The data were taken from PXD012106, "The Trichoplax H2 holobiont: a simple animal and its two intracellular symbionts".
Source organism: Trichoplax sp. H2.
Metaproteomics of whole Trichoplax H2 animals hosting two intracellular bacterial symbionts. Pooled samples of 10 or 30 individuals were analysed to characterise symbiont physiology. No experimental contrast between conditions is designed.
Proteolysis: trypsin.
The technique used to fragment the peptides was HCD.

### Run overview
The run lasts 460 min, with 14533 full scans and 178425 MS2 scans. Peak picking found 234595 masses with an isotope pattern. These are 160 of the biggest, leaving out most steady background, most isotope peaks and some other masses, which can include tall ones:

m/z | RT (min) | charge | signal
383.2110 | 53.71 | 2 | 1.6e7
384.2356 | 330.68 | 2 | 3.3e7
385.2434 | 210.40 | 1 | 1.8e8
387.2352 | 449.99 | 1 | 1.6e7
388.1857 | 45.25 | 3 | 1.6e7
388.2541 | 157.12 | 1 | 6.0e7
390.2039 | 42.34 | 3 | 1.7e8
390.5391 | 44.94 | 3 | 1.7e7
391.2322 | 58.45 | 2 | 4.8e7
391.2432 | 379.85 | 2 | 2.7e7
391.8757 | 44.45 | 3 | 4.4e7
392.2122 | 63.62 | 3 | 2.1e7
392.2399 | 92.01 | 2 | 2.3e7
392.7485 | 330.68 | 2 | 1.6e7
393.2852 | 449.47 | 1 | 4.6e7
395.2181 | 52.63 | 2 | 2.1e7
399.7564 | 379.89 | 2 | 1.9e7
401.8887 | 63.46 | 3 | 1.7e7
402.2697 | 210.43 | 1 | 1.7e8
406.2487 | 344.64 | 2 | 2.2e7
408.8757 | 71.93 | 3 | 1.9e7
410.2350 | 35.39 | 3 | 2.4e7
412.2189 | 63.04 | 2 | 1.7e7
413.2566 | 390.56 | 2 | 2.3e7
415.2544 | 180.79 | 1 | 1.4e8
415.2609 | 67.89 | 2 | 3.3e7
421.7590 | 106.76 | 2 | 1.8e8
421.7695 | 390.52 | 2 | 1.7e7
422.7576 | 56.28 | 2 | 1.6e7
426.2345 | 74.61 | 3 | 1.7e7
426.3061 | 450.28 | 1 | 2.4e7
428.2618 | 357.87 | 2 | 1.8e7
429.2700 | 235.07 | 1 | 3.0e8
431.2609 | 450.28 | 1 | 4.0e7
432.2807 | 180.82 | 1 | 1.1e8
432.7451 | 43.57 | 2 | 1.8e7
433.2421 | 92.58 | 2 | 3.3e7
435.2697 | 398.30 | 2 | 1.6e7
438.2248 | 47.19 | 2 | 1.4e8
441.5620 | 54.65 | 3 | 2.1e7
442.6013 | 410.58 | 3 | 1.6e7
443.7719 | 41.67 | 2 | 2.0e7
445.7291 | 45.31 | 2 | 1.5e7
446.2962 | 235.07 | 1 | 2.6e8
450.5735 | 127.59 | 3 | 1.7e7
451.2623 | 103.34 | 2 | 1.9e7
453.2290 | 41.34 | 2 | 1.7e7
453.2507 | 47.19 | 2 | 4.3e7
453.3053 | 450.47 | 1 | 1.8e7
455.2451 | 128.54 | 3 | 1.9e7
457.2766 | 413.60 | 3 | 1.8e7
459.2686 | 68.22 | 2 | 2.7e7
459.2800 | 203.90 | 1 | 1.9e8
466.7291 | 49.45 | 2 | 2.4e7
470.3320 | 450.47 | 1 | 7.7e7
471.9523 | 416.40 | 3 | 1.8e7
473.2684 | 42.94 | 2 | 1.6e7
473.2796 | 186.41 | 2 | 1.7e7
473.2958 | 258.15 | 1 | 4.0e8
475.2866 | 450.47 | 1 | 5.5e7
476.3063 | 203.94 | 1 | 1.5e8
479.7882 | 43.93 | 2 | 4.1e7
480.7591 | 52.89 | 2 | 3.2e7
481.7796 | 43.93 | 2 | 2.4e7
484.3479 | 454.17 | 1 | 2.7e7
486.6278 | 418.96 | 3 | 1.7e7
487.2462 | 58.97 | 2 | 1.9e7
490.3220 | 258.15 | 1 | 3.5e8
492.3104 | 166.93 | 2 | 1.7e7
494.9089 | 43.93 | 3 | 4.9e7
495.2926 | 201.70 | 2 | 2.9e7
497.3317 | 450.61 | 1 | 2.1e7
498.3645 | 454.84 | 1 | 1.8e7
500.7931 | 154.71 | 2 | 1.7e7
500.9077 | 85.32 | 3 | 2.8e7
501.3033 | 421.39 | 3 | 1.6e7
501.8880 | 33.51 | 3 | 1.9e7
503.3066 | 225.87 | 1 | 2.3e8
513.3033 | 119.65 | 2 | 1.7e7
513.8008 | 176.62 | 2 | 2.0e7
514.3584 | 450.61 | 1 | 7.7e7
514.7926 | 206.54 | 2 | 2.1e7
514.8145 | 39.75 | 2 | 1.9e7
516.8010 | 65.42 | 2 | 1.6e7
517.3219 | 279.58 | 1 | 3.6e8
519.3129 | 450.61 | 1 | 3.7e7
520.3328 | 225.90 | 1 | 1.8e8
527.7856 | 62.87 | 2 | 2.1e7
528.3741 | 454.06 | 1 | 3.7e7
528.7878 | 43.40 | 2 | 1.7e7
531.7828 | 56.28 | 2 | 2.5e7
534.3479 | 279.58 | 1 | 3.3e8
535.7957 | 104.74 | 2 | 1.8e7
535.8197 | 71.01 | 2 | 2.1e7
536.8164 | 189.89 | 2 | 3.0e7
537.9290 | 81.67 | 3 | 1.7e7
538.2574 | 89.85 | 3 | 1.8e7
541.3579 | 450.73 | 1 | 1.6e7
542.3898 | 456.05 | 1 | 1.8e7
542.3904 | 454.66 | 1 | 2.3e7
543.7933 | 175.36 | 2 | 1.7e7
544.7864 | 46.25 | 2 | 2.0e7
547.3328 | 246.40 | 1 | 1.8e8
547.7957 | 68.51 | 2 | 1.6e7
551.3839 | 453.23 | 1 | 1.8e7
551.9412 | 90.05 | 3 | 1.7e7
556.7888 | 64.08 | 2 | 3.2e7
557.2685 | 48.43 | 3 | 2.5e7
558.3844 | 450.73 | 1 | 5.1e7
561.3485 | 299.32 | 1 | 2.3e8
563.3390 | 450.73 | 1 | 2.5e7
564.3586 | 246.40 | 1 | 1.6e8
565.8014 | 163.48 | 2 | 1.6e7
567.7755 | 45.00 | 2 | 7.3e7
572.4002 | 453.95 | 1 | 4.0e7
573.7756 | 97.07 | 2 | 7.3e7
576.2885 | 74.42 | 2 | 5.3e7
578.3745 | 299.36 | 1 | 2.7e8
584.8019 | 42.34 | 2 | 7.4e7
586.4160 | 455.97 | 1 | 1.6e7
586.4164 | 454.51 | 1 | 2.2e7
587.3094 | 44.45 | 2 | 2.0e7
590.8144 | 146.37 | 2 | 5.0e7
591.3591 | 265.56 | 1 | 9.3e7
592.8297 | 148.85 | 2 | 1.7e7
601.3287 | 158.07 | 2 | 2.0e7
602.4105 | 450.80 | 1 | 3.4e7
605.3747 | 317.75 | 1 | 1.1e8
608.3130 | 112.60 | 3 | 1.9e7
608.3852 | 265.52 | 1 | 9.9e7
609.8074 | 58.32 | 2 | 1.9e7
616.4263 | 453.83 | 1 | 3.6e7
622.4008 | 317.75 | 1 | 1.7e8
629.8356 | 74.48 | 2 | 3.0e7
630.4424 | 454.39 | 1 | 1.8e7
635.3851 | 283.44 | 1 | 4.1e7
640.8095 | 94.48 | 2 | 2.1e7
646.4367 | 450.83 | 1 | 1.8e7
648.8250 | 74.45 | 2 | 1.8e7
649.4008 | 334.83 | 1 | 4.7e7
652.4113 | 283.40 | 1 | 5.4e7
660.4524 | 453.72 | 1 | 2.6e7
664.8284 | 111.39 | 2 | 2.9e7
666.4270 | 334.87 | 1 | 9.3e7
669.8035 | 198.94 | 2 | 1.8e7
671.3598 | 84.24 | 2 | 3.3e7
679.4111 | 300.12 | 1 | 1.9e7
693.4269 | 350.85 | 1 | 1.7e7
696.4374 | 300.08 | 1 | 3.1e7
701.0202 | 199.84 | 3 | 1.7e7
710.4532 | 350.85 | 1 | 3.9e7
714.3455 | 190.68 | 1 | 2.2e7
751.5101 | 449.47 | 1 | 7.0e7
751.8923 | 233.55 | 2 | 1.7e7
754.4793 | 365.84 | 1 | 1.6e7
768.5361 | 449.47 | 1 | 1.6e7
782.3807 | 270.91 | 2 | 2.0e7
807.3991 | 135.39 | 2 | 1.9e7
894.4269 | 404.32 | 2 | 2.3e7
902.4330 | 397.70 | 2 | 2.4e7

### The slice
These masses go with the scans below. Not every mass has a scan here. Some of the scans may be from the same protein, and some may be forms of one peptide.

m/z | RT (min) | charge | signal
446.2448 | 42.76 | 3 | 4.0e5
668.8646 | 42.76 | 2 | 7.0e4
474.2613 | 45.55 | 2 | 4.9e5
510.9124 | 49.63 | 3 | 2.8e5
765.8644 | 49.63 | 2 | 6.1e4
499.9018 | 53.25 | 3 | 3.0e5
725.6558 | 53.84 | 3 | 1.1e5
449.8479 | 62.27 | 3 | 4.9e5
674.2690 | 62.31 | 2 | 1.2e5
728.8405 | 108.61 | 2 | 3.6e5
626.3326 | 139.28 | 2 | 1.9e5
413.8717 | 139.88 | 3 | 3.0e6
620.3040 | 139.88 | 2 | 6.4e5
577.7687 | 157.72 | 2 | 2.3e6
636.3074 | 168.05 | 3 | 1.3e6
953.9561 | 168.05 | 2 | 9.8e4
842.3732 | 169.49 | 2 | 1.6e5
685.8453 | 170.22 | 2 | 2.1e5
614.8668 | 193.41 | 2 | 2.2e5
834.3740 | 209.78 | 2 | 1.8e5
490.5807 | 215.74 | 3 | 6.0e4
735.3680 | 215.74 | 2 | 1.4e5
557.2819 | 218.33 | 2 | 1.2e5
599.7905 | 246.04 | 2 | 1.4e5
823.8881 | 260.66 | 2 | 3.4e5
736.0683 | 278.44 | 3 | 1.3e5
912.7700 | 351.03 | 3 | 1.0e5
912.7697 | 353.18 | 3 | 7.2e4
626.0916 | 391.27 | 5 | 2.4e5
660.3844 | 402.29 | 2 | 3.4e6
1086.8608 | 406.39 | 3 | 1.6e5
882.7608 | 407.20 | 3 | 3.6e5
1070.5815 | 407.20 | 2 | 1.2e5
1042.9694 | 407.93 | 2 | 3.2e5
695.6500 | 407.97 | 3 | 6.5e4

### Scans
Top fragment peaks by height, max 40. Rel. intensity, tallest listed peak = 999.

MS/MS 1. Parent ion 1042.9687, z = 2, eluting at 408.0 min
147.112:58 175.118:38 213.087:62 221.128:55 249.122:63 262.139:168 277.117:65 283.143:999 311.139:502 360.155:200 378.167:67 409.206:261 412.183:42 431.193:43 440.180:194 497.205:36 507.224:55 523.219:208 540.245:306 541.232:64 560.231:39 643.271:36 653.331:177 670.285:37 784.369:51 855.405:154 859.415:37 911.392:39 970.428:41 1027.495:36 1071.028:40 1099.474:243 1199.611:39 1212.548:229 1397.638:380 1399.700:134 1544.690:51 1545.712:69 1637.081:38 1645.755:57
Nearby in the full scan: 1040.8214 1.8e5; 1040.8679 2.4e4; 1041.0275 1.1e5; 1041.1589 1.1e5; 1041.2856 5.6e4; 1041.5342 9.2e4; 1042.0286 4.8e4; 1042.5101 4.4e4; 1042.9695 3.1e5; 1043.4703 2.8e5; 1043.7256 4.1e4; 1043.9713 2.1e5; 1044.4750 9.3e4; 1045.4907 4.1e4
Peak labels:
| m/z | ion |
|---|---|
| 147.112 | y1 |
| 262.139 | y2 |
| 409.206 | y3 |
| 540.245 | y4 |
| 653.331 | y5 |
| 784.369 | y6 |
| 855.405 | y7 |
| 970.428 | y8 |
| 1099.474 | y9 |
| 1212.548 | y10 |
| 1397.638 | y12 |
| 1645.755 | y14 |
| 311.139 | b2 |
| 440.180 | b3 |
| 541.232 | b4 |
| 523.219 | b4-H2O |
| 670.285 | b5-H2O |
| 283.143 | a2 |
| 412.183 | a3 |
| 221.128 | int TF-CO |
| 249.122 | int TF |
| 277.117 | int FE |
| 360.155 | int FET-H2O |
| 378.167 | int FET |
| 431.193 | int DAML |
| 507.224 | int LMFD |
Peptide: YFETFGQIEDAMLMFDK
Assignment confidence: 99%

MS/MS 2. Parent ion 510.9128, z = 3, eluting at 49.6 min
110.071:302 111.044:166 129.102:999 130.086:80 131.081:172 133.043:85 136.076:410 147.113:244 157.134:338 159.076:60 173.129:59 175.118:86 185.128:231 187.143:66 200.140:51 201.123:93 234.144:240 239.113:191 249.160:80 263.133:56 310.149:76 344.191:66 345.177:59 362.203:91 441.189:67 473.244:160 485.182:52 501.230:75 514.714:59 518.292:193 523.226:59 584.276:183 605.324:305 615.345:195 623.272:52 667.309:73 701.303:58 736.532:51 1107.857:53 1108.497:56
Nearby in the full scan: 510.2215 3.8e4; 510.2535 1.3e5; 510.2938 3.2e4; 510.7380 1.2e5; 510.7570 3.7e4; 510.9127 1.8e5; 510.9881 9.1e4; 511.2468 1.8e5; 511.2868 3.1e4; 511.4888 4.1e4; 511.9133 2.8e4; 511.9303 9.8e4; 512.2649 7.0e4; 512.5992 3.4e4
Peak labels:
| m/z | ion |
|---|---|
| 147.113 | y1 |
| 234.144 | y2 |
| 362.203 | y3 |
| 518.292 | y5 |
| 605.324 | y6 |
| 1108.497 | y10 |
| 185.128 | b2 |
| 129.102 | y1-H2O |
| 130.086 | y1-NH3 |
| 344.191 | y3-H2O |
| 345.177 | y3-NH3 |
| 157.134 | a2 |
| 310.149 | int ATH |
| 441.189 | int ATHM |
| 485.182 | int THMD |
| 110.071 | immonium H |
Peptide: IATHMDQESGVQSK
Assignment confidence: 99%

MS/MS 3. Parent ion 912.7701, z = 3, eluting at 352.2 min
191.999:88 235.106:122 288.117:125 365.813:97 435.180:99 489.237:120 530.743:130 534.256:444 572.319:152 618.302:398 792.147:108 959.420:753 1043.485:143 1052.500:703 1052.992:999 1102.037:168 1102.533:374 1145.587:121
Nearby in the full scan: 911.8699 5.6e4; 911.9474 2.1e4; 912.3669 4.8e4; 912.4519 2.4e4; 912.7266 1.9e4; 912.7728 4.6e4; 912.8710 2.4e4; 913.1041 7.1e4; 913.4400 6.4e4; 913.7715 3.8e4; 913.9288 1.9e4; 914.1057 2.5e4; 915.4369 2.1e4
Peak labels:
| m/z | ion |
|---|---|
| 618.302 | y6 |
| 959.420 | y9 |
| 530.743 | y10^2 |
| 1052.500 | y20^2 |
| 1102.037 | y21^2 |
| 288.117 | b3 |
| 435.180 | b4 |
| 534.256 | b5 |
| 1043.485 | y20-H2O^2 |
| 235.106 | int SF |
| 1102.533 | y21^2 iso1 |
Peptide: ATDFVVPGPGKLEMSFTPEDGSAPMR
Assignment confidence: 90%

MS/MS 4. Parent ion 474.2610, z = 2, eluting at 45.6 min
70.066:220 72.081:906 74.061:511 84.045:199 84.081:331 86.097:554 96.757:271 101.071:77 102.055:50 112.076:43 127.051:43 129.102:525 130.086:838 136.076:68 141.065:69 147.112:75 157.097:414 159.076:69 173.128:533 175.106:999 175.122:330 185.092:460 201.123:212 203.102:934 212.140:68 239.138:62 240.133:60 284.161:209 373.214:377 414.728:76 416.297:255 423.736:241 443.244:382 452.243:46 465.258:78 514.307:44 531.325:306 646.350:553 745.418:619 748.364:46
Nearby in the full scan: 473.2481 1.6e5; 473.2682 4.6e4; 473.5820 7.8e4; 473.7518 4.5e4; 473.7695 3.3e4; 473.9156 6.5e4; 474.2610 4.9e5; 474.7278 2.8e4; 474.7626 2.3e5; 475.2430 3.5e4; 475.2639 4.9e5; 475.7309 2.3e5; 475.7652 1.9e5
Peak labels:
| m/z | ion |
|---|---|
| 416.297 | y3 |
| 531.325 | y4 |
| 646.350 | y5 |
| 745.418 | y6 |
| 373.214 | y6^2 |
| 423.736 | y7^2 |
| 203.102 | b2 |
| 414.728 | y7-H2O^2 |
| 185.092 | b2-H2O |
| 284.161 | b3-H2O |
| 74.061 | a1 |
| 175.106 | a2 |
| 465.258 | precursor-H2O^2 |
| 173.128 | int TV-CO |
| 201.123 | int TV |
| 72.081 | immonium V |
| 84.081 | immonium K-NH3 |
| 86.097 | immonium L/I |
Peptide: TTVDDLKR
Assignment confidence: 99%

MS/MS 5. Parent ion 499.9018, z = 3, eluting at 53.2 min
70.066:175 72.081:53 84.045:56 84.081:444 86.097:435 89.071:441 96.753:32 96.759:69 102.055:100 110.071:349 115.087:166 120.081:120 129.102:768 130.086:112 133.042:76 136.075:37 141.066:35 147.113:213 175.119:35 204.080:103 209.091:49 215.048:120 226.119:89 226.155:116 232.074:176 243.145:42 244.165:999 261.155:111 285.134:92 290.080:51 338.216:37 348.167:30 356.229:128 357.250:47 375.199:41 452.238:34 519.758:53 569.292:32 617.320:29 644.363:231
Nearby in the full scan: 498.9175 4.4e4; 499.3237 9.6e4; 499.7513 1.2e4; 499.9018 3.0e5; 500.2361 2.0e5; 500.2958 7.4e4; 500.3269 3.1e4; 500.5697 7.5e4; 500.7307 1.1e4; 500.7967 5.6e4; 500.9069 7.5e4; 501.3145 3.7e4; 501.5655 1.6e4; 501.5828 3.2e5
Peak labels:
| m/z | ion |
|---|---|
| 147.113 | y1 |
| 261.155 | y2 |
| 375.199 | y3 |
| 617.320 | y5 |
| 519.758 | y8^2 |
| 569.292 | y9^2 |
| 232.074 | b2 |
| 129.102 | y1-H2O |
| 130.086 | y1-NH3 |
| 243.145 | y2-H2O |
| 204.080 | a2 |
| 72.081 | immonium V |
| 84.045 | immonium E-H2O |
| 84.081 | immonium K-NH3 |
| 86.097 | immonium L/I |
| 102.055 | immonium E |
| 110.071 | immonium H |
| 120.081 | immonium F |
| 133.042 | immonium C(cam) |
Peptide: AC(cam)EVHFHEINNK
Assignment confidence: 99%

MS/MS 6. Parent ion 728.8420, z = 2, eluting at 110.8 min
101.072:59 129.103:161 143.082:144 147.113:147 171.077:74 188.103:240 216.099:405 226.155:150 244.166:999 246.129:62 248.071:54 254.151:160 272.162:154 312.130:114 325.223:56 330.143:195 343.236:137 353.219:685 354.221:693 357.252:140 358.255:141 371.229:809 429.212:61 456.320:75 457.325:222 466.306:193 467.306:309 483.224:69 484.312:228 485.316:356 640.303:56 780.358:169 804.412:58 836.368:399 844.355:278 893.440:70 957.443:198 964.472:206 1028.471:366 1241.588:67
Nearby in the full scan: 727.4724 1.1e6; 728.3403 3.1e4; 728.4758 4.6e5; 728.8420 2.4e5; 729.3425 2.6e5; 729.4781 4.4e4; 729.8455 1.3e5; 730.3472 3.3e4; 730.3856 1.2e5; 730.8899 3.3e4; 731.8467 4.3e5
Peak labels:
| m/z | ion |
|---|---|
| 147.113 | y1 |
| 640.303 | y5 |
| 844.355 | y7 |
| 957.443 | y8 |
| 1028.471 | y9 |
| 1241.588 | y12 |
| 216.099 | b2 |
| 330.143 | b4 |
| 429.212 | b5 |
| 129.103 | y1-H2O |
| 780.358 | y7-CH4SO |
| 893.440 | y8-CH4SO |
| 964.472 | y9-CH4SO |
| 312.130 | b4-H2O |
| 483.224 | b6-NH3 |
| 188.103 | a2 |
Peptide: NTGGVALGM(ox)YNTDK
Assignment confidence: 99%

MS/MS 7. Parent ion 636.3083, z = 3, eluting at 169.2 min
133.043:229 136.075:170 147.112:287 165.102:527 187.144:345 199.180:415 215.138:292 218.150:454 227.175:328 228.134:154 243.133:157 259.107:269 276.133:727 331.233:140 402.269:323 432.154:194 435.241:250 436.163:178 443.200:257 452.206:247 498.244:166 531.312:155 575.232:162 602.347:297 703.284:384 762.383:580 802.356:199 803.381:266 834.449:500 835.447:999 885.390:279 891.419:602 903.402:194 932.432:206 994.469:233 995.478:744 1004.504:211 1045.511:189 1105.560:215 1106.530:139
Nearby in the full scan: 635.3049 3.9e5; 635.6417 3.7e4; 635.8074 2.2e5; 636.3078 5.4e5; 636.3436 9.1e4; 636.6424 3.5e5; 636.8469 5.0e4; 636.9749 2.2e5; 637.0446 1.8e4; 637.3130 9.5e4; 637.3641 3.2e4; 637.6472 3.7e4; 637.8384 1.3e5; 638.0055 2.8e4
Peak labels:
| m/z | ion |
|---|---|
| 147.112 | y1 |
| 218.150 | y2 |
| 331.233 | y3 |
| 402.269 | y4 |
| 531.312 | y5 |
| 602.347 | y6 |
| 762.383 | y7 |
| 891.419 | y8 |
| 1004.504 | y9 |
| 1105.560 | y10 |
| 575.232 | b5 |
| 703.284 | b6 |
| 802.356 | b7 |
| 903.402 | b8 |
| 452.206 | b8^2 |
| 885.390 | b8-H2O |
| 443.200 | b8-H2O^2 |
| 432.154 | int C(cam)AEA |
| 133.043 | immonium C(cam) |
Peptide: DKTDDQVTIEC(cam)AEAIAK
Assignment confidence: 99%

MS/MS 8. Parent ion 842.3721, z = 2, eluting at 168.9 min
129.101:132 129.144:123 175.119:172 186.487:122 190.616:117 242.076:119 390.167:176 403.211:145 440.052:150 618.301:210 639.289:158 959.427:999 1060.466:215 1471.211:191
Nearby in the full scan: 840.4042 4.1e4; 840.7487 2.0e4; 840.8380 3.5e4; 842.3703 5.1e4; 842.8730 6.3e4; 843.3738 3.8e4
Peak labels:
| m/z | ion |
|---|---|
| 175.119 | y1 |
| 403.211 | y3 |
| 618.301 | y6 |
| 959.427 | y9 |
| 1060.466 | y10 |
| 390.167 | b3 |
Peptide: LEM(ox)SFTPEDGSAPMR
Assignment confidence: 90%

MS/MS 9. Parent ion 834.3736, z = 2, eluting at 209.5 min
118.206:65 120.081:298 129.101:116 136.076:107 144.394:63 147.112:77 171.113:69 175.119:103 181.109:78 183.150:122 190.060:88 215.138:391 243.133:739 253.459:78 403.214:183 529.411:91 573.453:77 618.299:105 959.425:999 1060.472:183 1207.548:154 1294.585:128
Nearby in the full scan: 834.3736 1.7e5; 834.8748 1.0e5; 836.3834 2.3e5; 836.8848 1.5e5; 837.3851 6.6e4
Against scan 8, the neutral mass is about 16.00 Da lighter. Shared peaks include that scan's y1, y3, y6, y9 and y10.
Peak labels:
| m/z | ion |
|---|---|
| 175.119 | y1 |
| 403.214 | y3 |
| 618.299 | y6 |
| 959.425 | y9 |
| 1060.472 | y10 |
| 1207.548 | y11 |
| 1294.585 | y12 |
| 243.133 | b2 |
| 215.138 | a2 |
| 120.081 | immonium F |
Peptide: LEMSFTPEDGSAPMR
Assignment confidence: 99%

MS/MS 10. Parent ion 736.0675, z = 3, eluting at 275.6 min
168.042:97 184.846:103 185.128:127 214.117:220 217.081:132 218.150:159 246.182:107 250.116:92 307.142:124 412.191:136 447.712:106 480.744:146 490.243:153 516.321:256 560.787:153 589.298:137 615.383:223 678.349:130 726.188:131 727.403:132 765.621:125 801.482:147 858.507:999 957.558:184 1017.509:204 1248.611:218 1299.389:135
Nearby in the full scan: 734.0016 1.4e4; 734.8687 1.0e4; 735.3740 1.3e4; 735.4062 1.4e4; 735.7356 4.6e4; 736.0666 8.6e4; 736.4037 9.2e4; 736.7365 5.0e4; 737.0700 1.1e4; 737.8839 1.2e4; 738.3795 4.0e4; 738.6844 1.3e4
Peak labels: no ion series assigned
Peptide: no peptide assigned

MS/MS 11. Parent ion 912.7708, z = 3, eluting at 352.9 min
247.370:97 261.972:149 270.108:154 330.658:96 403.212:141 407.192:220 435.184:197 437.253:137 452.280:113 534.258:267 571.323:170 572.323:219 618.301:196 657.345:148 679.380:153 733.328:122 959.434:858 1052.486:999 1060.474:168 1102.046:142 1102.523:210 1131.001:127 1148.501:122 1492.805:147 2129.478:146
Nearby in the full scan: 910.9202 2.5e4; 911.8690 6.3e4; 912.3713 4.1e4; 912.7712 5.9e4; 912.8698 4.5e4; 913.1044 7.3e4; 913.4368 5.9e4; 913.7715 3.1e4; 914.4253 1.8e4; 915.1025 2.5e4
The same precursor as scan 3. Shared peaks include scan 3's b4, b5, y6, y9, y20^2 and y21^2.
Peak labels:
| m/z | ion |
|---|---|
| 403.212 | y3 |
| 618.301 | y6 |
| 733.328 | y7 |
| 959.434 | y9 |
| 1060.474 | y10 |
| 1052.486 | y20^2 |
| 1102.046 | y21^2 |
| 435.184 | b4 |
| 534.258 | b5 |
| 270.108 | b3-H2O |
| 407.192 | a4 |
| 437.253 | int PGPGK |
Peptide: ATDFVVPGPGKLEMSFTPEDGSAPMR
Assignment confidence: 90%

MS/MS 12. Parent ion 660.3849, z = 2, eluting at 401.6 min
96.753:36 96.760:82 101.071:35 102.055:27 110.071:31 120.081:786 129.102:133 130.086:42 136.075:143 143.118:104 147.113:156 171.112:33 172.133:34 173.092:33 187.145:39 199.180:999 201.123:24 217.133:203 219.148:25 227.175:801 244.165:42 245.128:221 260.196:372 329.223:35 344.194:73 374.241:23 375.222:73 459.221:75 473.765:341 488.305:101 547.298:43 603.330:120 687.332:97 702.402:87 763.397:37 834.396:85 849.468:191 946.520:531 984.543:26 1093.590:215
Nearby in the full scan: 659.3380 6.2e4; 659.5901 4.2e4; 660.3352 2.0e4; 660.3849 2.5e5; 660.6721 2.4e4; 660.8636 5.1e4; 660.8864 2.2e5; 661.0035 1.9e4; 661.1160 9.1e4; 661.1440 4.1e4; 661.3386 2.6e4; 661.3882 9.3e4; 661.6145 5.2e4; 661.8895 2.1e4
Peak labels:
| m/z | ion |
|---|---|
| 147.113 | y1 |
| 260.196 | y2 |
| 375.222 | y3 |
| 488.305 | y4 |
| 603.330 | y5 |
| 702.402 | y6 |
| 849.468 | y7 |
| 946.520 | y8 |
| 473.765 | y8^2 |
| 1093.590 | y9 |
| 547.298 | y9^2 |
| 227.175 | b2 |
| 374.241 | b3 |
| 129.102 | y1-H2O |
| 130.086 | y1-NH3 |
| 199.180 | a2 |
| 217.133 | int FP-CO |
| 245.128 | int FP |
| 344.194 | int PFV |
| 459.221 | int PFVD |
| 687.332 | int PFVDLD |
| 120.081 | immonium F |
Peptide: LIFPFVDLDLK
Assignment confidence: 99%

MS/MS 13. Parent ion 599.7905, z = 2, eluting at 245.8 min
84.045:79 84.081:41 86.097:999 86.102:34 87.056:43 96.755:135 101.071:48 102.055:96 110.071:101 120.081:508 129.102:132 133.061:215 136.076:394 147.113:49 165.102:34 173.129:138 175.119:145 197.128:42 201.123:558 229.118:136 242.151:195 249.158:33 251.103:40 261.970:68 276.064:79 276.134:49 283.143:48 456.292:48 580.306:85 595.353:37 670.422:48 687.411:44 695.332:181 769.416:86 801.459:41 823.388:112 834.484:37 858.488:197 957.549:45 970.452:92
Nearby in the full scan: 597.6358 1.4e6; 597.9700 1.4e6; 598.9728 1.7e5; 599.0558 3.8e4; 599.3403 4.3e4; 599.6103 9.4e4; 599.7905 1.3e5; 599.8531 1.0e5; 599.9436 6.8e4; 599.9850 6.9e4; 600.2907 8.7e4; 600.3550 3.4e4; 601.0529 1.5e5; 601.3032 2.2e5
Peak labels:
| m/z | ion |
|---|---|
| 175.119 | y1 |
| 580.306 | y4 |
| 695.332 | y5 |
| 823.388 | y6 |
| 970.452 | y7 |
| 229.118 | b2 |
| 201.123 | a2 |
| 276.134 | int FQ |
| 84.045 | immonium E-H2O |
| 86.097 | immonium L/I |
| 101.071 | immonium Q |
| 102.055 | immonium E |
| 120.081 | immonium F |
| 136.076 | immonium Y |
Peptide: DIFQDIYER
Assignment confidence: 99%

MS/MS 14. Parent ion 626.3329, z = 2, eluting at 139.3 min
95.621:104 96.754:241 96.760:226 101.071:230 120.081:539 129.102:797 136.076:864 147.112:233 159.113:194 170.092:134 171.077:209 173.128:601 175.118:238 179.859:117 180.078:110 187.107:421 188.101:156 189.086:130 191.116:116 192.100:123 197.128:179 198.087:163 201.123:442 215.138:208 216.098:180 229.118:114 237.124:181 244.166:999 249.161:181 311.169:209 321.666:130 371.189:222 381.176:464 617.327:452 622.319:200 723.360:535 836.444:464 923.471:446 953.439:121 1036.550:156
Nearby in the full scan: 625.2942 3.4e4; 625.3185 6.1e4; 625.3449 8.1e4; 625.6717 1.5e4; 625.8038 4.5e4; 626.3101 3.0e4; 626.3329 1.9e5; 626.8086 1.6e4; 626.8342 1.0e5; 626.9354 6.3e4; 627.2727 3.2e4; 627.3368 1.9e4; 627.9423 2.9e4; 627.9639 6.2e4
Peak labels:
| m/z | ion |
|---|---|
| 147.112 | y1 |
| 244.166 | y2 |
| 622.319 | y5 |
| 723.360 | y6 |
| 836.444 | y7 |
| 923.471 | y8 |
| 1036.550 | y9 |
| 216.098 | b2 |
| 129.102 | y1-H2O |
| 198.087 | b2-H2O |
| 311.169 | b3-H2O |
| 101.071 | a1 |
| 188.101 | a2 |
| 617.327 | precursor-H2O^2 |
| 171.077 | int TS-H2O |
| 173.128 | int SL-CO |
| 189.086 | int TS |
| 197.128 | int LT-H2O |
| 201.123 | int SL |
| 215.138 | int LT |
| 136.076 | immonium Y |
Peptide: QSLSLTSYQPK
Assignment confidence: 99%

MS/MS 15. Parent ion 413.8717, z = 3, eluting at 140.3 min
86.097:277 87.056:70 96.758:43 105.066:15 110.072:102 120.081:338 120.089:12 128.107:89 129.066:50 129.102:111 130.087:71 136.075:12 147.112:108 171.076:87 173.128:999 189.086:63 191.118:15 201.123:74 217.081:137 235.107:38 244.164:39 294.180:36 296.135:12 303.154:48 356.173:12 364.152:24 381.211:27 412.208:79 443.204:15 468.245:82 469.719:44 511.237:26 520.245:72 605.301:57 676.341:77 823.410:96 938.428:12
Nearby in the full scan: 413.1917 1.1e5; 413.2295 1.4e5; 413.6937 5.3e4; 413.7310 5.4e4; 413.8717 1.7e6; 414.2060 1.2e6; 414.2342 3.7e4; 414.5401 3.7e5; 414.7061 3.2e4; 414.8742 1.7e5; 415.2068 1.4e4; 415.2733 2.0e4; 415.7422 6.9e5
Peak labels:
| m/z | ion |
|---|---|
| 147.112 | y1 |
| 294.180 | y2 |
| 381.211 | y3 |
| 468.245 | y4 |
| 605.301 | y5 |
| 303.154 | y5^2 |
| 676.341 | y6 |
| 823.410 | y7 |
| 412.208 | y7^2 |
| 938.428 | y8 |
| 469.719 | y8^2 |
| 520.245 | y9^2 |
| 201.123 | b2 |
| 129.102 | y1-H2O |
| 130.087 | y1-NH3 |
| 511.237 | y9-H2O^2 |
| 173.128 | a2 |
| 189.086 | int TD-CO |
| 217.081 | int TD |
| 235.107 | int SF |
| 296.135 | int AHS |
| 356.173 | int FAH |
| 364.152 | int TDF |
| 443.204 | int FAHS |
| 86.097 | immonium L/I |
| 110.072 | immonium H |
| 120.081 | immonium F |
Peptide: SITDFAHSSFK
Assignment confidence: 99%

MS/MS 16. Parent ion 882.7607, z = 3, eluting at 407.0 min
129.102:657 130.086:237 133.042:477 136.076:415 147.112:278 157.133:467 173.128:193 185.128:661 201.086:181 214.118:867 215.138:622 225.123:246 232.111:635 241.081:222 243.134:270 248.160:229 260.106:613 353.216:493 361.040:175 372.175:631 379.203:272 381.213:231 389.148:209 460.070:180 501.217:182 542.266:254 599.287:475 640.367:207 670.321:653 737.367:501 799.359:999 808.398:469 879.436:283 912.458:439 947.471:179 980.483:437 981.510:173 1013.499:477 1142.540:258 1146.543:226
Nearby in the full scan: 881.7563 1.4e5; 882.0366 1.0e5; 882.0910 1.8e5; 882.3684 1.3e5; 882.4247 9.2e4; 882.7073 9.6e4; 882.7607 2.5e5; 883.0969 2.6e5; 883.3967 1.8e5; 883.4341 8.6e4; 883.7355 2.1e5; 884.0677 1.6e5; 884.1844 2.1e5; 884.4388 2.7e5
Peak labels:
| m/z | ion |
|---|---|
| 147.112 | y1 |
| 248.160 | y2 |
| 379.203 | y3 |
| 542.266 | y4 |
| 599.287 | y5 |
| 670.321 | y6 |
| 799.359 | y7 |
| 912.458 | y8 |
| 1013.499 | y9 |
| 1142.540 | y10 |
| 243.134 | b2 |
| 129.102 | y1-H2O |
| 130.086 | y1-NH3 |
| 225.123 | b2-H2O |
| 381.213 | b4-H2O |
| 215.138 | a2 |
| 201.086 | int AE |
| 232.111 | int VC(cam)-CO |
| 260.106 | int VC(cam) |
| 389.148 | int C(cam)VE |
| 133.042 | immonium C(cam) |
| 136.076 | immonium Y |
Peptide: ELGVFAESLEAVC(cam)VETIEAGYMTK
Assignment confidence: 90%

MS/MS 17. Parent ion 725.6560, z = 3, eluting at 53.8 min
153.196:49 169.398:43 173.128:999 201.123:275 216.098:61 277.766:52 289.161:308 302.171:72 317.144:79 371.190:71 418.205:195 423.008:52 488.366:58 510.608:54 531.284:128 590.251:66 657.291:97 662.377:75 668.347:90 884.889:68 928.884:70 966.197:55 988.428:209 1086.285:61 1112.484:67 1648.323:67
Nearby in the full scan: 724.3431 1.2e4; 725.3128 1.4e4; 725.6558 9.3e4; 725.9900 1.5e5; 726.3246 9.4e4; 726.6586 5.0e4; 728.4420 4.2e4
Peak labels:
| m/z | ion |
|---|---|
| 289.161 | y2 |
| 418.205 | y3 |
| 531.284 | y4 |
| 668.347 | y5 |
| 657.291 | y11^2 |
| 201.123 | b2 |
| 302.171 | b3 |
| 884.889 | y15-H2O^2 |
| 928.884 | y16-NH3^2 |
| 371.190 | b4-H2O |
| 173.128 | a2 |
| 216.098 | int SQ |
| 317.144 | int TSQ |
Peptide: SITSQETDSNNSNEHLENR
Assignment confidence: 90%

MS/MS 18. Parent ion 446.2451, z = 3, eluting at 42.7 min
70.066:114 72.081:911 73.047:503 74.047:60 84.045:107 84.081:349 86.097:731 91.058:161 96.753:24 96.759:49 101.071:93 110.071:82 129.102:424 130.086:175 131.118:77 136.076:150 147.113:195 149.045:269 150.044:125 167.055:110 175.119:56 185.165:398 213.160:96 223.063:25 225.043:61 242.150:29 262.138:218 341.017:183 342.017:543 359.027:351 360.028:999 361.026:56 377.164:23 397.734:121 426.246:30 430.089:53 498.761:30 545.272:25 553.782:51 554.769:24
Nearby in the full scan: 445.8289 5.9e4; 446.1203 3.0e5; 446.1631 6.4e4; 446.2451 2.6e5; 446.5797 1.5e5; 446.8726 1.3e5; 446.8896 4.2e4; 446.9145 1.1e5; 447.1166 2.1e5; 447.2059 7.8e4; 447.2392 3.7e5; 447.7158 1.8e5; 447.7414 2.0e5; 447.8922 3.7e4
Peak labels:
| m/z | ion |
|---|---|
| 147.113 | y1 |
| 262.138 | y2 |
| 377.164 | y3 |
| 498.761 | y9^2 |
| 213.160 | b2 |
| 129.102 | y1-H2O |
| 130.086 | y1-NH3 |
| 553.782 | y10-H2O^2 |
| 185.165 | a2 |
| 70.066 | immonium P |
| 72.081 | immonium V |
| 84.045 | immonium Q-NH3 |
| 84.081 | immonium K-NH3 |
| 86.097 | immonium L/I |
| 101.071 | immonium Q |
| 110.071 | immonium H |
Peptide: VLQSGPHKLDDK
Assignment confidence: 90%

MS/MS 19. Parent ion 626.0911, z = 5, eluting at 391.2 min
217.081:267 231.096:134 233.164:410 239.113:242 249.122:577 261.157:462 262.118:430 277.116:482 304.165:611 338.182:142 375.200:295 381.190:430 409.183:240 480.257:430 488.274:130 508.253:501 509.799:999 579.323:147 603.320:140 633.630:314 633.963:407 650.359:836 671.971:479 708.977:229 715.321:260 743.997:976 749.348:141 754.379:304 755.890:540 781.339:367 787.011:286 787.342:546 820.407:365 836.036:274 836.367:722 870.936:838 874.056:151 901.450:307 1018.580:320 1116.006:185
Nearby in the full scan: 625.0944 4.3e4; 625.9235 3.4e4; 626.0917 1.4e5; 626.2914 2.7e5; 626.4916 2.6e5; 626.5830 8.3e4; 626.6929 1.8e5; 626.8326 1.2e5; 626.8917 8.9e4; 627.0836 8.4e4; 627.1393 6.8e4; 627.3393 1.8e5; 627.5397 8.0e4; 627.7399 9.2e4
Peak labels:
| m/z | ion |
|---|---|
| 261.157 | y2 |
| 375.200 | y3 |
| 488.274 | y4 |
| 754.379 | y6 |
| 901.450 | y7 |
| 749.348 | y12^2 |
| 633.630 | y16^3 |
| 671.971 | y17^3 |
| 743.997 | y19^3 |
| 787.011 | y20^3 |
| 836.036 | y21^3 |
| 262.118 | b3 |
| 409.183 | b4 |
| 508.253 | b5 |
| 603.320 | b6-H2O |
| 381.190 | a4 |
| 480.257 | a5 |
| 304.165 | int GFV |
| 633.963 | y16^3 iso1 |
| 787.342 | y20^3 iso1 |
| 836.367 | y21^3 iso1 |
Peptide: GFGFVIFESEDSADKAC(cam)EVHFHEINNK
Assignment confidence: 99%

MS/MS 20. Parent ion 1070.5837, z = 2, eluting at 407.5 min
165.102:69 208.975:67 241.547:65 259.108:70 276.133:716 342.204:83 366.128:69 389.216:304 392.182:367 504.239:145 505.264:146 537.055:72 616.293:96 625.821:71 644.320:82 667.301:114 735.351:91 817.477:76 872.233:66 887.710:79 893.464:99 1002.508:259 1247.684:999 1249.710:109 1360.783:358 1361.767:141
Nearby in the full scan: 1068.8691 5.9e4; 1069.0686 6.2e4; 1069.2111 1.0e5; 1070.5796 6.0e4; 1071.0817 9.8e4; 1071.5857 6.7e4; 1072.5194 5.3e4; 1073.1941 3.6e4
Peak labels:
| m/z | ion |
|---|---|
| 817.477 | y7 |
| 1247.684 | y11 |
| 1360.783 | y12 |
| 276.133 | b2 |
| 389.216 | b3 |
| 504.239 | b4 |
| 667.301 | b5 |
| 893.464 | b7 |
| 259.108 | b2-NH3 |
| 392.182 | int LDY |
| 505.264 | int LDYL |
Peptide: FQLDYLLPAYVDETLIVK
Assignment confidence: 90%

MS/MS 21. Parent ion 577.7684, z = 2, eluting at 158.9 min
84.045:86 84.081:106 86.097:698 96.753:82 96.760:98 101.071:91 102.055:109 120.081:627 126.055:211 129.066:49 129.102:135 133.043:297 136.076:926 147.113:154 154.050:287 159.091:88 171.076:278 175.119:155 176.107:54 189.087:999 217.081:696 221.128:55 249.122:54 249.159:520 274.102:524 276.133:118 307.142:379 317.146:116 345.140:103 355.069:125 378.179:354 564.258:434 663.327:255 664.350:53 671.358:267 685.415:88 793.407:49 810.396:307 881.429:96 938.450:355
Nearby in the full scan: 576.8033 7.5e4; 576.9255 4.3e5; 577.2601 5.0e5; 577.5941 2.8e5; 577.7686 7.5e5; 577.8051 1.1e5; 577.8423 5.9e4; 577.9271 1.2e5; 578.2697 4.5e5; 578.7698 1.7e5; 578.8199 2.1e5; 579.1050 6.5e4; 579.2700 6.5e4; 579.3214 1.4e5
Peak labels:
| m/z | ion |
|---|---|
| 147.113 | y1 |
| 307.142 | y2 |
| 378.179 | y3 |
| 564.258 | y4 |
| 663.327 | y5 |
| 810.396 | y6 |
| 881.429 | y7 |
| 938.450 | y8 |
| 217.081 | b2 |
| 274.102 | b3 |
| 345.140 | b4 |
| 129.102 | y1-H2O |
| 189.087 | a2 |
| 317.146 | a4 |
| 101.071 | int GA-CO |
| 129.066 | int GA |
| 276.133 | int GAF |
| 84.045 | immonium E-H2O |
| 84.081 | immonium K-NH3 |
| 102.055 | immonium E |
| 120.081 | immonium F |
| 133.043 | immonium C(cam) |
| 159.091 | immonium W |
Peptide: SEGAFVWAC(cam)K
Assignment confidence: 99%

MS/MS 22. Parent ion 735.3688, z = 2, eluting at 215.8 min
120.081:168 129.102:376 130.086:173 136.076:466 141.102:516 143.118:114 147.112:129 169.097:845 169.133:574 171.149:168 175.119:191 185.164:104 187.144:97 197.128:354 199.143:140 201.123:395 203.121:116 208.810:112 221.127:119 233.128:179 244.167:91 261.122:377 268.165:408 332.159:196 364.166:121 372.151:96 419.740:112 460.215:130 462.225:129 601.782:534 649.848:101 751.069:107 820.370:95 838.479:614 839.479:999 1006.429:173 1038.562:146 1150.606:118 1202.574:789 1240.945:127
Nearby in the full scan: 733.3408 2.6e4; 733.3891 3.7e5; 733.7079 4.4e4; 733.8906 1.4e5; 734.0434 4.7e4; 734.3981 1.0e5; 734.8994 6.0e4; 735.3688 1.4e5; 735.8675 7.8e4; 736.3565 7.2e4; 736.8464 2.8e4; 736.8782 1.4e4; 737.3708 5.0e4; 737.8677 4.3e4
Peak labels:
| m/z | ion |
|---|---|
| 147.112 | y1 |
| 820.370 | y7 |
| 1006.429 | y9 |
| 1202.574 | y11 |
| 601.782 | y11^2 |
| 169.097 | b2 |
| 268.165 | b3 |
| 129.102 | y1-H2O |
| 130.086 | y1-NH3 |
| 141.102 | a2 |
Peptide: APVPVADWDDGLSK
Assignment confidence: 90%

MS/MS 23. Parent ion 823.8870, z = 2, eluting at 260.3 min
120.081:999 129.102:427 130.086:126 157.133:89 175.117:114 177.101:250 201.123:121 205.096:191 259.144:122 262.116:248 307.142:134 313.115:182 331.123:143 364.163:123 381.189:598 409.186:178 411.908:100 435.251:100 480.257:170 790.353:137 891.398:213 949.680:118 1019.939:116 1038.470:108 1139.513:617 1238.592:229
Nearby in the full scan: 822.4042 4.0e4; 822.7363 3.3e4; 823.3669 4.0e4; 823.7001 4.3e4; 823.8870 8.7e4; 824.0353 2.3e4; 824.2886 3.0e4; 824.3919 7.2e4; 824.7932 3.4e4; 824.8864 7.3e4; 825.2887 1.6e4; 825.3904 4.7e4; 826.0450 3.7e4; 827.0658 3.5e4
Peak labels:
| m/z | ion |
|---|---|
| 790.353 | y7 |
| 891.398 | y8 |
| 1038.470 | y9 |
| 1139.513 | y10 |
| 1238.592 | y11 |
| 205.096 | b2 |
| 262.116 | b3 |
| 409.186 | b4 |
| 129.102 | y1-H2O |
| 130.086 | y1-NH3 |
| 177.101 | a2 |
| 381.189 | a4 |
| 201.123 | int VT |
| 120.081 | immonium F |
Peptide: GFGFVTFTDADNVEK
Assignment confidence: 99%

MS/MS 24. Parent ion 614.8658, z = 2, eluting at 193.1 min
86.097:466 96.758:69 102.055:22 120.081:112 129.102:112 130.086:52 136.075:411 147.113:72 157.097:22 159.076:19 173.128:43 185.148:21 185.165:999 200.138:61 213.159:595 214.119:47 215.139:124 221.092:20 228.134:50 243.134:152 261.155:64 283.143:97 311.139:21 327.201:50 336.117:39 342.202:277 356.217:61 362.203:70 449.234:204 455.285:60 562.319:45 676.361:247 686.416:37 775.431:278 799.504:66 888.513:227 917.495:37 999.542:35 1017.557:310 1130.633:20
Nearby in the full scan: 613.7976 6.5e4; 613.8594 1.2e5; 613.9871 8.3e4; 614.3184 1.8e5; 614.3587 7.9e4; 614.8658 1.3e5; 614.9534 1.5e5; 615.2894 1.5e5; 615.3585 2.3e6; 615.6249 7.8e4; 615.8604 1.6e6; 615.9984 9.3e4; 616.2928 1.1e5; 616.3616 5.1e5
Peak labels:
| m/z | ion |
|---|---|
| 686.416 | y6 |
| 799.504 | y7 |
| 159.076 | b2 |
| 86.097 | immonium L/I |
Peptide: TGTGIIIISPTR
Assignment confidence: 65%
Other candidates: anything else, probability 35%
Apparently also in the isolation window: VLELVNISTNK (2+), giving y1 147.113, b2 213.159, y2 261.155, b3 342.202, y3 362.203, y4 449.234, b4 455.285, y5 562.319, y6 676.361, y7 775.431, y8 888.513, y9 1017.557

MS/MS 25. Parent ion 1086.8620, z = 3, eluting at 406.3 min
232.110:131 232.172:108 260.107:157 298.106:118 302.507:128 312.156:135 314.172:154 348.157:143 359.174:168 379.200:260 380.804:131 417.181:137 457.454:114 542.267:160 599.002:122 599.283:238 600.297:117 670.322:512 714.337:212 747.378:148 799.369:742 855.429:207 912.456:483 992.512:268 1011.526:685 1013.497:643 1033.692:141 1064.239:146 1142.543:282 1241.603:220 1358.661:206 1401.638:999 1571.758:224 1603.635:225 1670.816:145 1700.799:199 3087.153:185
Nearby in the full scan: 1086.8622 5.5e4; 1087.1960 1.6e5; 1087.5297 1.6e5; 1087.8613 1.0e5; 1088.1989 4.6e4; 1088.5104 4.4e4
Against scan 16, the neutral mass is about 612.30 Da heavier. Shared peaks include scan 16's y3, y4, y5, y6, y7, y9 and y10. Shifted by that mass: scan 16's b2 to 855.429 (b7 here).
Peak labels:
| m/z | ion |
|---|---|
| 379.200 | y3 |
| 542.267 | y4 |
| 599.283 | y5 |
| 670.322 | y6 |
| 799.369 | y7 |
| 1013.497 | y9 |
| 1142.543 | y10 |
| 1241.603 | y11 |
| 1401.638 | y12 |
| 1571.758 | y14 |
| 1700.799 | y15 |
| 855.429 | b7 |
| 912.456 | b8 |
| 1011.526 | b9 |
| 1358.661 | b12 |
| 714.337 | b13-H2O^2 |
| 1670.816 | b15-NH3 |
| 232.110 | int VC(cam)-CO |
| 260.107 | int VC(cam) |
| 314.172 | int LEA |
| 348.157 | int FAE |
| 359.174 | int VC(cam)V |
Peptide: LDNNRELGVFAESLEAVC(cam)VETIEAGYMTK
Assignment confidence: 99%

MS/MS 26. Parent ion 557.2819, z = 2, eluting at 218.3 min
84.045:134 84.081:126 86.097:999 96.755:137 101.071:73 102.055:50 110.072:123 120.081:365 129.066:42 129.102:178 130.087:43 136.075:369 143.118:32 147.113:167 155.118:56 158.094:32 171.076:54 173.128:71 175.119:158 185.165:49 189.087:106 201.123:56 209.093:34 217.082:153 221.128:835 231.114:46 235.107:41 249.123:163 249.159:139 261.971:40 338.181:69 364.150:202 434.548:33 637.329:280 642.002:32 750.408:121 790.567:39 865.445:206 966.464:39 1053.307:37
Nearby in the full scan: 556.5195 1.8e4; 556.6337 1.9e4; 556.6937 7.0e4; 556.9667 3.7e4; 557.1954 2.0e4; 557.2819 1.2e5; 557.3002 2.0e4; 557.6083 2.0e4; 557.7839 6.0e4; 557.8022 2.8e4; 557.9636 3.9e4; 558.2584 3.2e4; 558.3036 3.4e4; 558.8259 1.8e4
Peak labels:
| m/z | ion |
|---|---|
| 175.119 | y1 |
| 338.181 | y2 |
| 637.329 | y5 |
| 750.408 | y6 |
| 865.445 | y7 |
| 249.123 | b2 |
| 364.150 | b3 |
| 158.094 | y1-NH3 |
| 231.114 | b2-H2O |
| 221.128 | a2 |
| 84.045 | immonium E-H2O |
| 86.097 | immonium L/I |
| 102.055 | immonium E |
| 120.081 | immonium F |
| 136.075 | immonium Y |
Peptide: TFDLGIEYR
Assignment confidence: 99%

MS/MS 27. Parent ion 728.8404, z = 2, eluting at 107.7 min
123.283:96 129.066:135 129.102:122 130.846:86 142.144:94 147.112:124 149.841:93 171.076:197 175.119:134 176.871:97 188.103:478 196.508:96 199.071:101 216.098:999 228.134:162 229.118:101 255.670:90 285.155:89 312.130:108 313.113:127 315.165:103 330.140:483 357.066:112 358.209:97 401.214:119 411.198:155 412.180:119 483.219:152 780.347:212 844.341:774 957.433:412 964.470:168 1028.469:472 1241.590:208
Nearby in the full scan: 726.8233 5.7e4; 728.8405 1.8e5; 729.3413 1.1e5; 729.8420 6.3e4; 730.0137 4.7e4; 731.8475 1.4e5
The same precursor as scan 6, but 3 min earlier. The peaks in common include that scan's b2, b4, y1, y7, y8, y9 and y12.
Peak labels:
| m/z | ion |
|---|---|
| 147.112 | y1 |
| 844.341 | y7 |
| 957.433 | y8 |
| 1028.469 | y9 |
| 1241.590 | y12 |
| 216.098 | b2 |
| 330.140 | b4 |
| 129.102 | y1-H2O |
| 780.347 | y7-CH4SO |
| 964.470 | y9-CH4SO |
| 199.071 | b2-NH3 |
| 312.130 | b4-H2O |
| 313.113 | b4-NH3 |
| 411.198 | b5-H2O |
| 412.180 | b5-NH3 |
| 483.219 | b6-NH3 |
| 188.103 | a2 |
| 228.134 | int GVA |
| 285.155 | int GGVA |
| 315.165 | int TGGV |
Peptide: NTGGVALGM(ox)YNTDK
Assignment confidence: 90%

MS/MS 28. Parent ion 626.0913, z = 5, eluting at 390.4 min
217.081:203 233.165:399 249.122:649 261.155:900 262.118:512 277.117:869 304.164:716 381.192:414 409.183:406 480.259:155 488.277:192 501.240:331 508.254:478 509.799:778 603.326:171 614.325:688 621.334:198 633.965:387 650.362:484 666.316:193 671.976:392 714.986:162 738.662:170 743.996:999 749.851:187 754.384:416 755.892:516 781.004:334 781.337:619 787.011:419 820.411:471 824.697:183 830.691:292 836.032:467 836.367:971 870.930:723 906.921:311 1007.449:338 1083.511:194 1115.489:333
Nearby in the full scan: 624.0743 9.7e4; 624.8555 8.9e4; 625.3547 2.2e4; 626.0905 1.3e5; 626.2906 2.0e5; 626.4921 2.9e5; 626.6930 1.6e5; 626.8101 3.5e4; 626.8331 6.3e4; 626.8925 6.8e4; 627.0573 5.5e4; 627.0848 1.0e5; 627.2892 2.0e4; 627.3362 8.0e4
Same precursor as scan 19. Recurring here: scan 19's b5, y2, y4, y6, y17^3, y19^3, y20^3 and y21^3.
Peak labels:
| m/z | ion |
|---|---|
| 261.155 | y2 |
| 488.277 | y4 |
| 754.384 | y6 |
| 1007.449 | y17^2 |
| 671.976 | y17^3 |
| 714.986 | y18^3 |
| 1115.489 | y19^2 |
| 743.996 | y19^3 |
| 787.011 | y20^3 |
| 836.032 | y21^3 |
| 262.118 | b3 |
| 409.183 | b4 |
| 508.254 | b5 |
| 621.334 | b6 |
| 603.326 | b6-H2O |
| 381.192 | a4 |
| 480.259 | a5 |
| 304.164 | int GFV |
| 836.367 | y21^3 iso1 |
Peptide: GFGFVIFESEDSADKAC(cam)EVHFHEINNK
Assignment confidence: 90%

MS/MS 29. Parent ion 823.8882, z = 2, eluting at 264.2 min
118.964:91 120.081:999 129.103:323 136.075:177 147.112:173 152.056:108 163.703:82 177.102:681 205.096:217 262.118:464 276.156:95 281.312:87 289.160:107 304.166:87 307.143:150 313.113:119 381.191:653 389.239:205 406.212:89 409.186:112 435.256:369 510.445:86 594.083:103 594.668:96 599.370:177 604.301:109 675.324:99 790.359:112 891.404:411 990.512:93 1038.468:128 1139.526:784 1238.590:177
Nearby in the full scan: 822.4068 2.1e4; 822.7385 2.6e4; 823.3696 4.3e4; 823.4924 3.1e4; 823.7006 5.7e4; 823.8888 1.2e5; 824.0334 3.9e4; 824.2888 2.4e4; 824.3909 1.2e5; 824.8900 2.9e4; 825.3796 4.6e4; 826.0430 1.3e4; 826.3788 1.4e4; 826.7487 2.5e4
The same precursor as scan 23, but 4 min later. Shared peaks include that scan's b2, b3, b4, y7, y8, y9, y10 and y11.
Peak labels:
| m/z | ion |
|---|---|
| 147.112 | y1 |
| 276.156 | y2 |
| 604.301 | y5 |
| 675.324 | y6 |
| 790.359 | y7 |
| 891.404 | y8 |
| 1038.468 | y9 |
| 1139.526 | y10 |
| 1238.590 | y11 |
| 205.096 | b2 |
| 262.118 | b3 |
| 409.186 | b4 |
| 129.103 | y1-H2O |
| 177.102 | a2 |
| 381.191 | a4 |
| 304.166 | int GFV |
| 120.081 | immonium F |
Peptide: GFGFVTFTDADNVEK
Assignment confidence: 99%

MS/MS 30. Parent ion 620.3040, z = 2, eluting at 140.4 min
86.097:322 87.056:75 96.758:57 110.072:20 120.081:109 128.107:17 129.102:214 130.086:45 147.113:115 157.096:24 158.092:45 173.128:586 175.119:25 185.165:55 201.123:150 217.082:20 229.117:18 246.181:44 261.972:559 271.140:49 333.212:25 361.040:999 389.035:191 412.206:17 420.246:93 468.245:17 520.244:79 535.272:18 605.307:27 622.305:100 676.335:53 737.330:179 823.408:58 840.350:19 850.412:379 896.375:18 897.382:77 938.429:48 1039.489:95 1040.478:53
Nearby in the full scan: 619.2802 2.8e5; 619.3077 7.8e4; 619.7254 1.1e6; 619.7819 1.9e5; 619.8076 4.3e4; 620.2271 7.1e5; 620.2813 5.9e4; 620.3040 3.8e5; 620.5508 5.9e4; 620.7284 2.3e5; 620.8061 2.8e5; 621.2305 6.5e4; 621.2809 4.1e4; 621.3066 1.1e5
The same neutral mass as scan 15, at another charge and at about the same time. Shared peaks include that scan's y1, y4, y5, y6, y7, y7^2, y8 and y9^2.
Peak labels:
| m/z | ion |
|---|---|
| 147.113 | y1 |
| 468.245 | y4 |
| 605.307 | y5 |
| 676.335 | y6 |
| 823.408 | y7 |
| 412.206 | y7^2 |
| 938.429 | y8 |
| 1039.489 | y9 |
| 520.244 | y9^2 |
| 201.123 | b2 |
| 129.102 | y1-H2O |
| 130.086 | y1-NH3 |
| 173.128 | a2 |
| 86.097 | immonium L/I |
| 110.072 | immonium H |
| 120.081 | immonium F |
Peptide: SITDFAHSSFK
Assignment confidence: 99%

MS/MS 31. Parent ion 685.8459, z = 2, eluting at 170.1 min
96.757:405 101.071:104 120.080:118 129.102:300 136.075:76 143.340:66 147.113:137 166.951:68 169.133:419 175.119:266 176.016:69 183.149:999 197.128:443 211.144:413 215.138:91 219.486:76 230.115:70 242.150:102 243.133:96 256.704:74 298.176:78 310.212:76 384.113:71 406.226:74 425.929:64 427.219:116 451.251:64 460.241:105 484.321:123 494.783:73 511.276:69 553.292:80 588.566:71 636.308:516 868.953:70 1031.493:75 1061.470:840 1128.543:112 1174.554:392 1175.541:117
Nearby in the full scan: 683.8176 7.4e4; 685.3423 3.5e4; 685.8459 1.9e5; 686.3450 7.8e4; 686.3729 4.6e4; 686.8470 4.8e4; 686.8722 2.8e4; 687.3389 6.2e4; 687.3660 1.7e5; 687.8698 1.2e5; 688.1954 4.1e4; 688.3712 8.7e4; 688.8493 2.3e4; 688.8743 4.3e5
Peak labels:
| m/z | ion |
|---|---|
| 147.113 | y1 |
| 406.226 | y4 |
| 553.292 | y5 |
| 1061.470 | y9 |
| 1174.554 | y10 |
| 636.308 | y11^2 |
| 197.128 | b2 |
| 310.212 | b3 |
| 129.102 | y1-H2O |
| 169.133 | a2 |
| 183.149 | int PL-CO |
| 211.144 | int PL |
| 298.176 | int PLS |
| 427.219 | int PLSE |
| 120.080 | immonium F |
| 136.075 | immonium Y |
Peptide: VPLSEYEFASTK
Assignment confidence: 99%

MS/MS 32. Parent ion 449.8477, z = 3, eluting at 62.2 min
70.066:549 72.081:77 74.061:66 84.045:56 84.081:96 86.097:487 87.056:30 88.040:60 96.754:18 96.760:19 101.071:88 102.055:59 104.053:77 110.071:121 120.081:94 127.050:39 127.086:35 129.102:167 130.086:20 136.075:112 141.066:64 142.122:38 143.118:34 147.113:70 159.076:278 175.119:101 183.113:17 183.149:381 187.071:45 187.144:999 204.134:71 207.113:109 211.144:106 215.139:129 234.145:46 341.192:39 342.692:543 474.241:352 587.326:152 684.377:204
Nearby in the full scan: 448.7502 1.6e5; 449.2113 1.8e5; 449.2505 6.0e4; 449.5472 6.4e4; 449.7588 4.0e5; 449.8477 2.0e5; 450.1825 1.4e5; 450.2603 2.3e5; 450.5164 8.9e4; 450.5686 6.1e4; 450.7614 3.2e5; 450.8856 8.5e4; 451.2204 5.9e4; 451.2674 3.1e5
Peak labels:
| m/z | ion |
|---|---|
| 147.113 | y1 |
| 74.061 | y1^2 |
| 204.134 | y2 |
| 341.192 | y3 |
| 187.071 | b2 |
| 129.102 | y1-H2O |
| 130.086 | y1-NH3 |
| 88.040 | a1 |
| 159.076 | a2 |
| 72.081 | immonium V |
| 84.045 | immonium E-H2O |
| 84.081 | immonium K-NH3 |
| 102.055 | immonium E |
| 104.053 | immonium M |
| 110.071 | immonium H |
Peptide: DAEDAMDC(cam)VHGK
Assignment confidence: 90%

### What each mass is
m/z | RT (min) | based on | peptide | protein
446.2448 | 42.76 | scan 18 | VLQSGPHKLDDK | RRM domain-containing protein (B3S4I1)
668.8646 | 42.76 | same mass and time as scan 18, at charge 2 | VLQSGPHKLDDK | RRM domain-containing protein (B3S4I1)
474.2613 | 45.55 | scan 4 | TTVDDLKR | Serine/arginine-rich splicing factor 2 (B3RPY7)
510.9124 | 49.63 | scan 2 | IATHMDQESGVQSK | ATP-dependent RNA helicase (B3RX51)
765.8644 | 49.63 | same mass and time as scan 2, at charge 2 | IATHMDQESGVQSK | ATP-dependent RNA helicase (B3RX51)
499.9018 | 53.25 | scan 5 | AC(cam)EVHFHEINNK | RRM domain-containing protein (B3S4I1)
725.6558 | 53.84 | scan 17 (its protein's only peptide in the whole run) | SITSQETDSNNSNEHLENR | CID domain-containing protein (B3S7Z7) (rests on one peptide)
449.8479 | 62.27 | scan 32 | DAEDAMDC(cam)VHGK | Serine/arginine-rich splicing factor 2 (B3RPY7)
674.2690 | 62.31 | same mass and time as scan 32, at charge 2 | DAEDAMDC(cam)VHGK | Serine/arginine-rich splicing factor 2 (B3RPY7)
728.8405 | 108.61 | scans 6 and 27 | NTGGVALGM(ox)YNTDK | Isocitrate dehydrogenase [NADP] (B3RKG9)
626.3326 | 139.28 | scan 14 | QSLSLTSYQPK | Uncharacterized protein (B3S7W1)
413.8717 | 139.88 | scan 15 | SITDFAHSSFK | Isocitrate dehydrogenase [NADP] (B3RKG9)
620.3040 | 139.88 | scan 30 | SITDFAHSSFK | Isocitrate dehydrogenase [NADP] (B3RKG9)
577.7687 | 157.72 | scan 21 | SEGAFVWAC(cam)K | Isocitrate dehydrogenase [NADP] (B3RKG9)
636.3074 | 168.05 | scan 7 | DKTDDQVTIEC(cam)AEAIAK | Isocitrate dehydrogenase [NADP] (B3RKG9)
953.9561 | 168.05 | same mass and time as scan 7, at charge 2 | DKTDDQVTIEC(cam)AEAIAK | Isocitrate dehydrogenase [NADP] (B3RKG9)
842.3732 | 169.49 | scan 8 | LEM(ox)SFTPEDGSAPMR | Isocitrate dehydrogenase [NADP] (B3RKG9)
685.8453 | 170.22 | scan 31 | VPLSEYEFASTK | ATP-dependent RNA helicase (B3RX51)
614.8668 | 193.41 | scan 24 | TGTGIIIISPTR (uncertain) | ATP-dependent RNA helicase (B3RX51), if the peptide is right
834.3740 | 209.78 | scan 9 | LEMSFTPEDGSAPMR | Isocitrate dehydrogenase [NADP] (B3RKG9)
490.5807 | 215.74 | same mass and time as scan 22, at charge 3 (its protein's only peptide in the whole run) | APVPVADWDDGLSK | Elongator complex protein 1 (B3RS14) (rests on one peptide)
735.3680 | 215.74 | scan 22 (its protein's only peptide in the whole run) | APVPVADWDDGLSK | Elongator complex protein 1 (B3RS14) (rests on one peptide)
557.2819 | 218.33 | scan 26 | TFDLGIEYR | Isocitrate dehydrogenase [NADP] (B3RKG9)
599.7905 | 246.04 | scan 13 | DIFQDIYER | Isocitrate dehydrogenase [NADP] (B3RKG9)
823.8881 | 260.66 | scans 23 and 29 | GFGFVTFTDADNVEK | RRM domain-containing protein (B3S4I1)
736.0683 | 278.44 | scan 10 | no label | -
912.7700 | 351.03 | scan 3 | ATDFVVPGPGKLEMSFTPEDGSAPMR | Isocitrate dehydrogenase [NADP] (B3RKG9)
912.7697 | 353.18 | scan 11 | ATDFVVPGPGKLEMSFTPEDGSAPMR | Isocitrate dehydrogenase [NADP] (B3RKG9)
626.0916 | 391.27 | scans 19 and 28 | GFGFVIFESEDSADKAC(cam)EVHFHEINNK | RRM domain-containing protein (B3S4I1)
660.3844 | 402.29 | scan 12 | LIFPFVDLDLK | Isocitrate dehydrogenase [NADP] (B3RKG9)
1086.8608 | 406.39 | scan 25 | LDNNRELGVFAESLEAVC(cam)VETIEAGYMTK | Isocitrate dehydrogenase [NADP] (B3RKG9)
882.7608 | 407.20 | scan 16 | ELGVFAESLEAVC(cam)VETIEAGYMTK | Isocitrate dehydrogenase [NADP] (B3RKG9)
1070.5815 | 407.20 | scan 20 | FQLDYLLPAYVDETLIVK | Uncharacterized protein (B3S7W1)
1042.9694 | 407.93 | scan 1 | YFETFGQIEDAMLMFDK | RRM domain-containing protein (B3S4I1)
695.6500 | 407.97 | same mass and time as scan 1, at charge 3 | YFETFGQIEDAMLMFDK | RRM domain-containing protein (B3S4I1)

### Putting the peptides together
- Scans 1, 5, 18, 19, 23, 28 and 29: 5 peptides of RRM domain-containing protein (TRIADDRAFT_28865, B3S4I1, Trichoplax adhaerens). These scans cover residues 46-72, 112-128 and 135-161 of its 210 residues.
- Scans 2 and 31: 2 peptides of ATP-dependent RNA helicase (TRIADDRAFT_56998, B3RX51, Trichoplax adhaerens). These scans cover residues 52-65 and 464-475 of its 533 residues. Scan 24 may belong here too.
- Scans 3, 6, 7, 8, 9, 11, 12, 13, 15, 16, 21, 25, 26, 27 and 30: 11 peptides of Isocitrate dehydrogenase [NADP] (TRIADDRAFT_35221, B3RKG9, Trichoplax adhaerens). These scans cover residues 13-49, 124-149, 157-181, 208-216, 244-253 and 329-357 of its 397 residues.
- Scans 4 and 32: 2 peptides of Serine/arginine-rich splicing factor 2 (TRIADDRAFT_17694, B3RPY7, Trichoplax adhaerens). These scans cover residues 18-25 and 59-70 of its 89 residues.
- Scans 14 and 20: 2 peptides of Uncharacterized protein (TRIADDRAFT_60315, B3S7W1, Trichoplax adhaerens). These scans cover residues 24-34 and 155-172 of its 483 residues.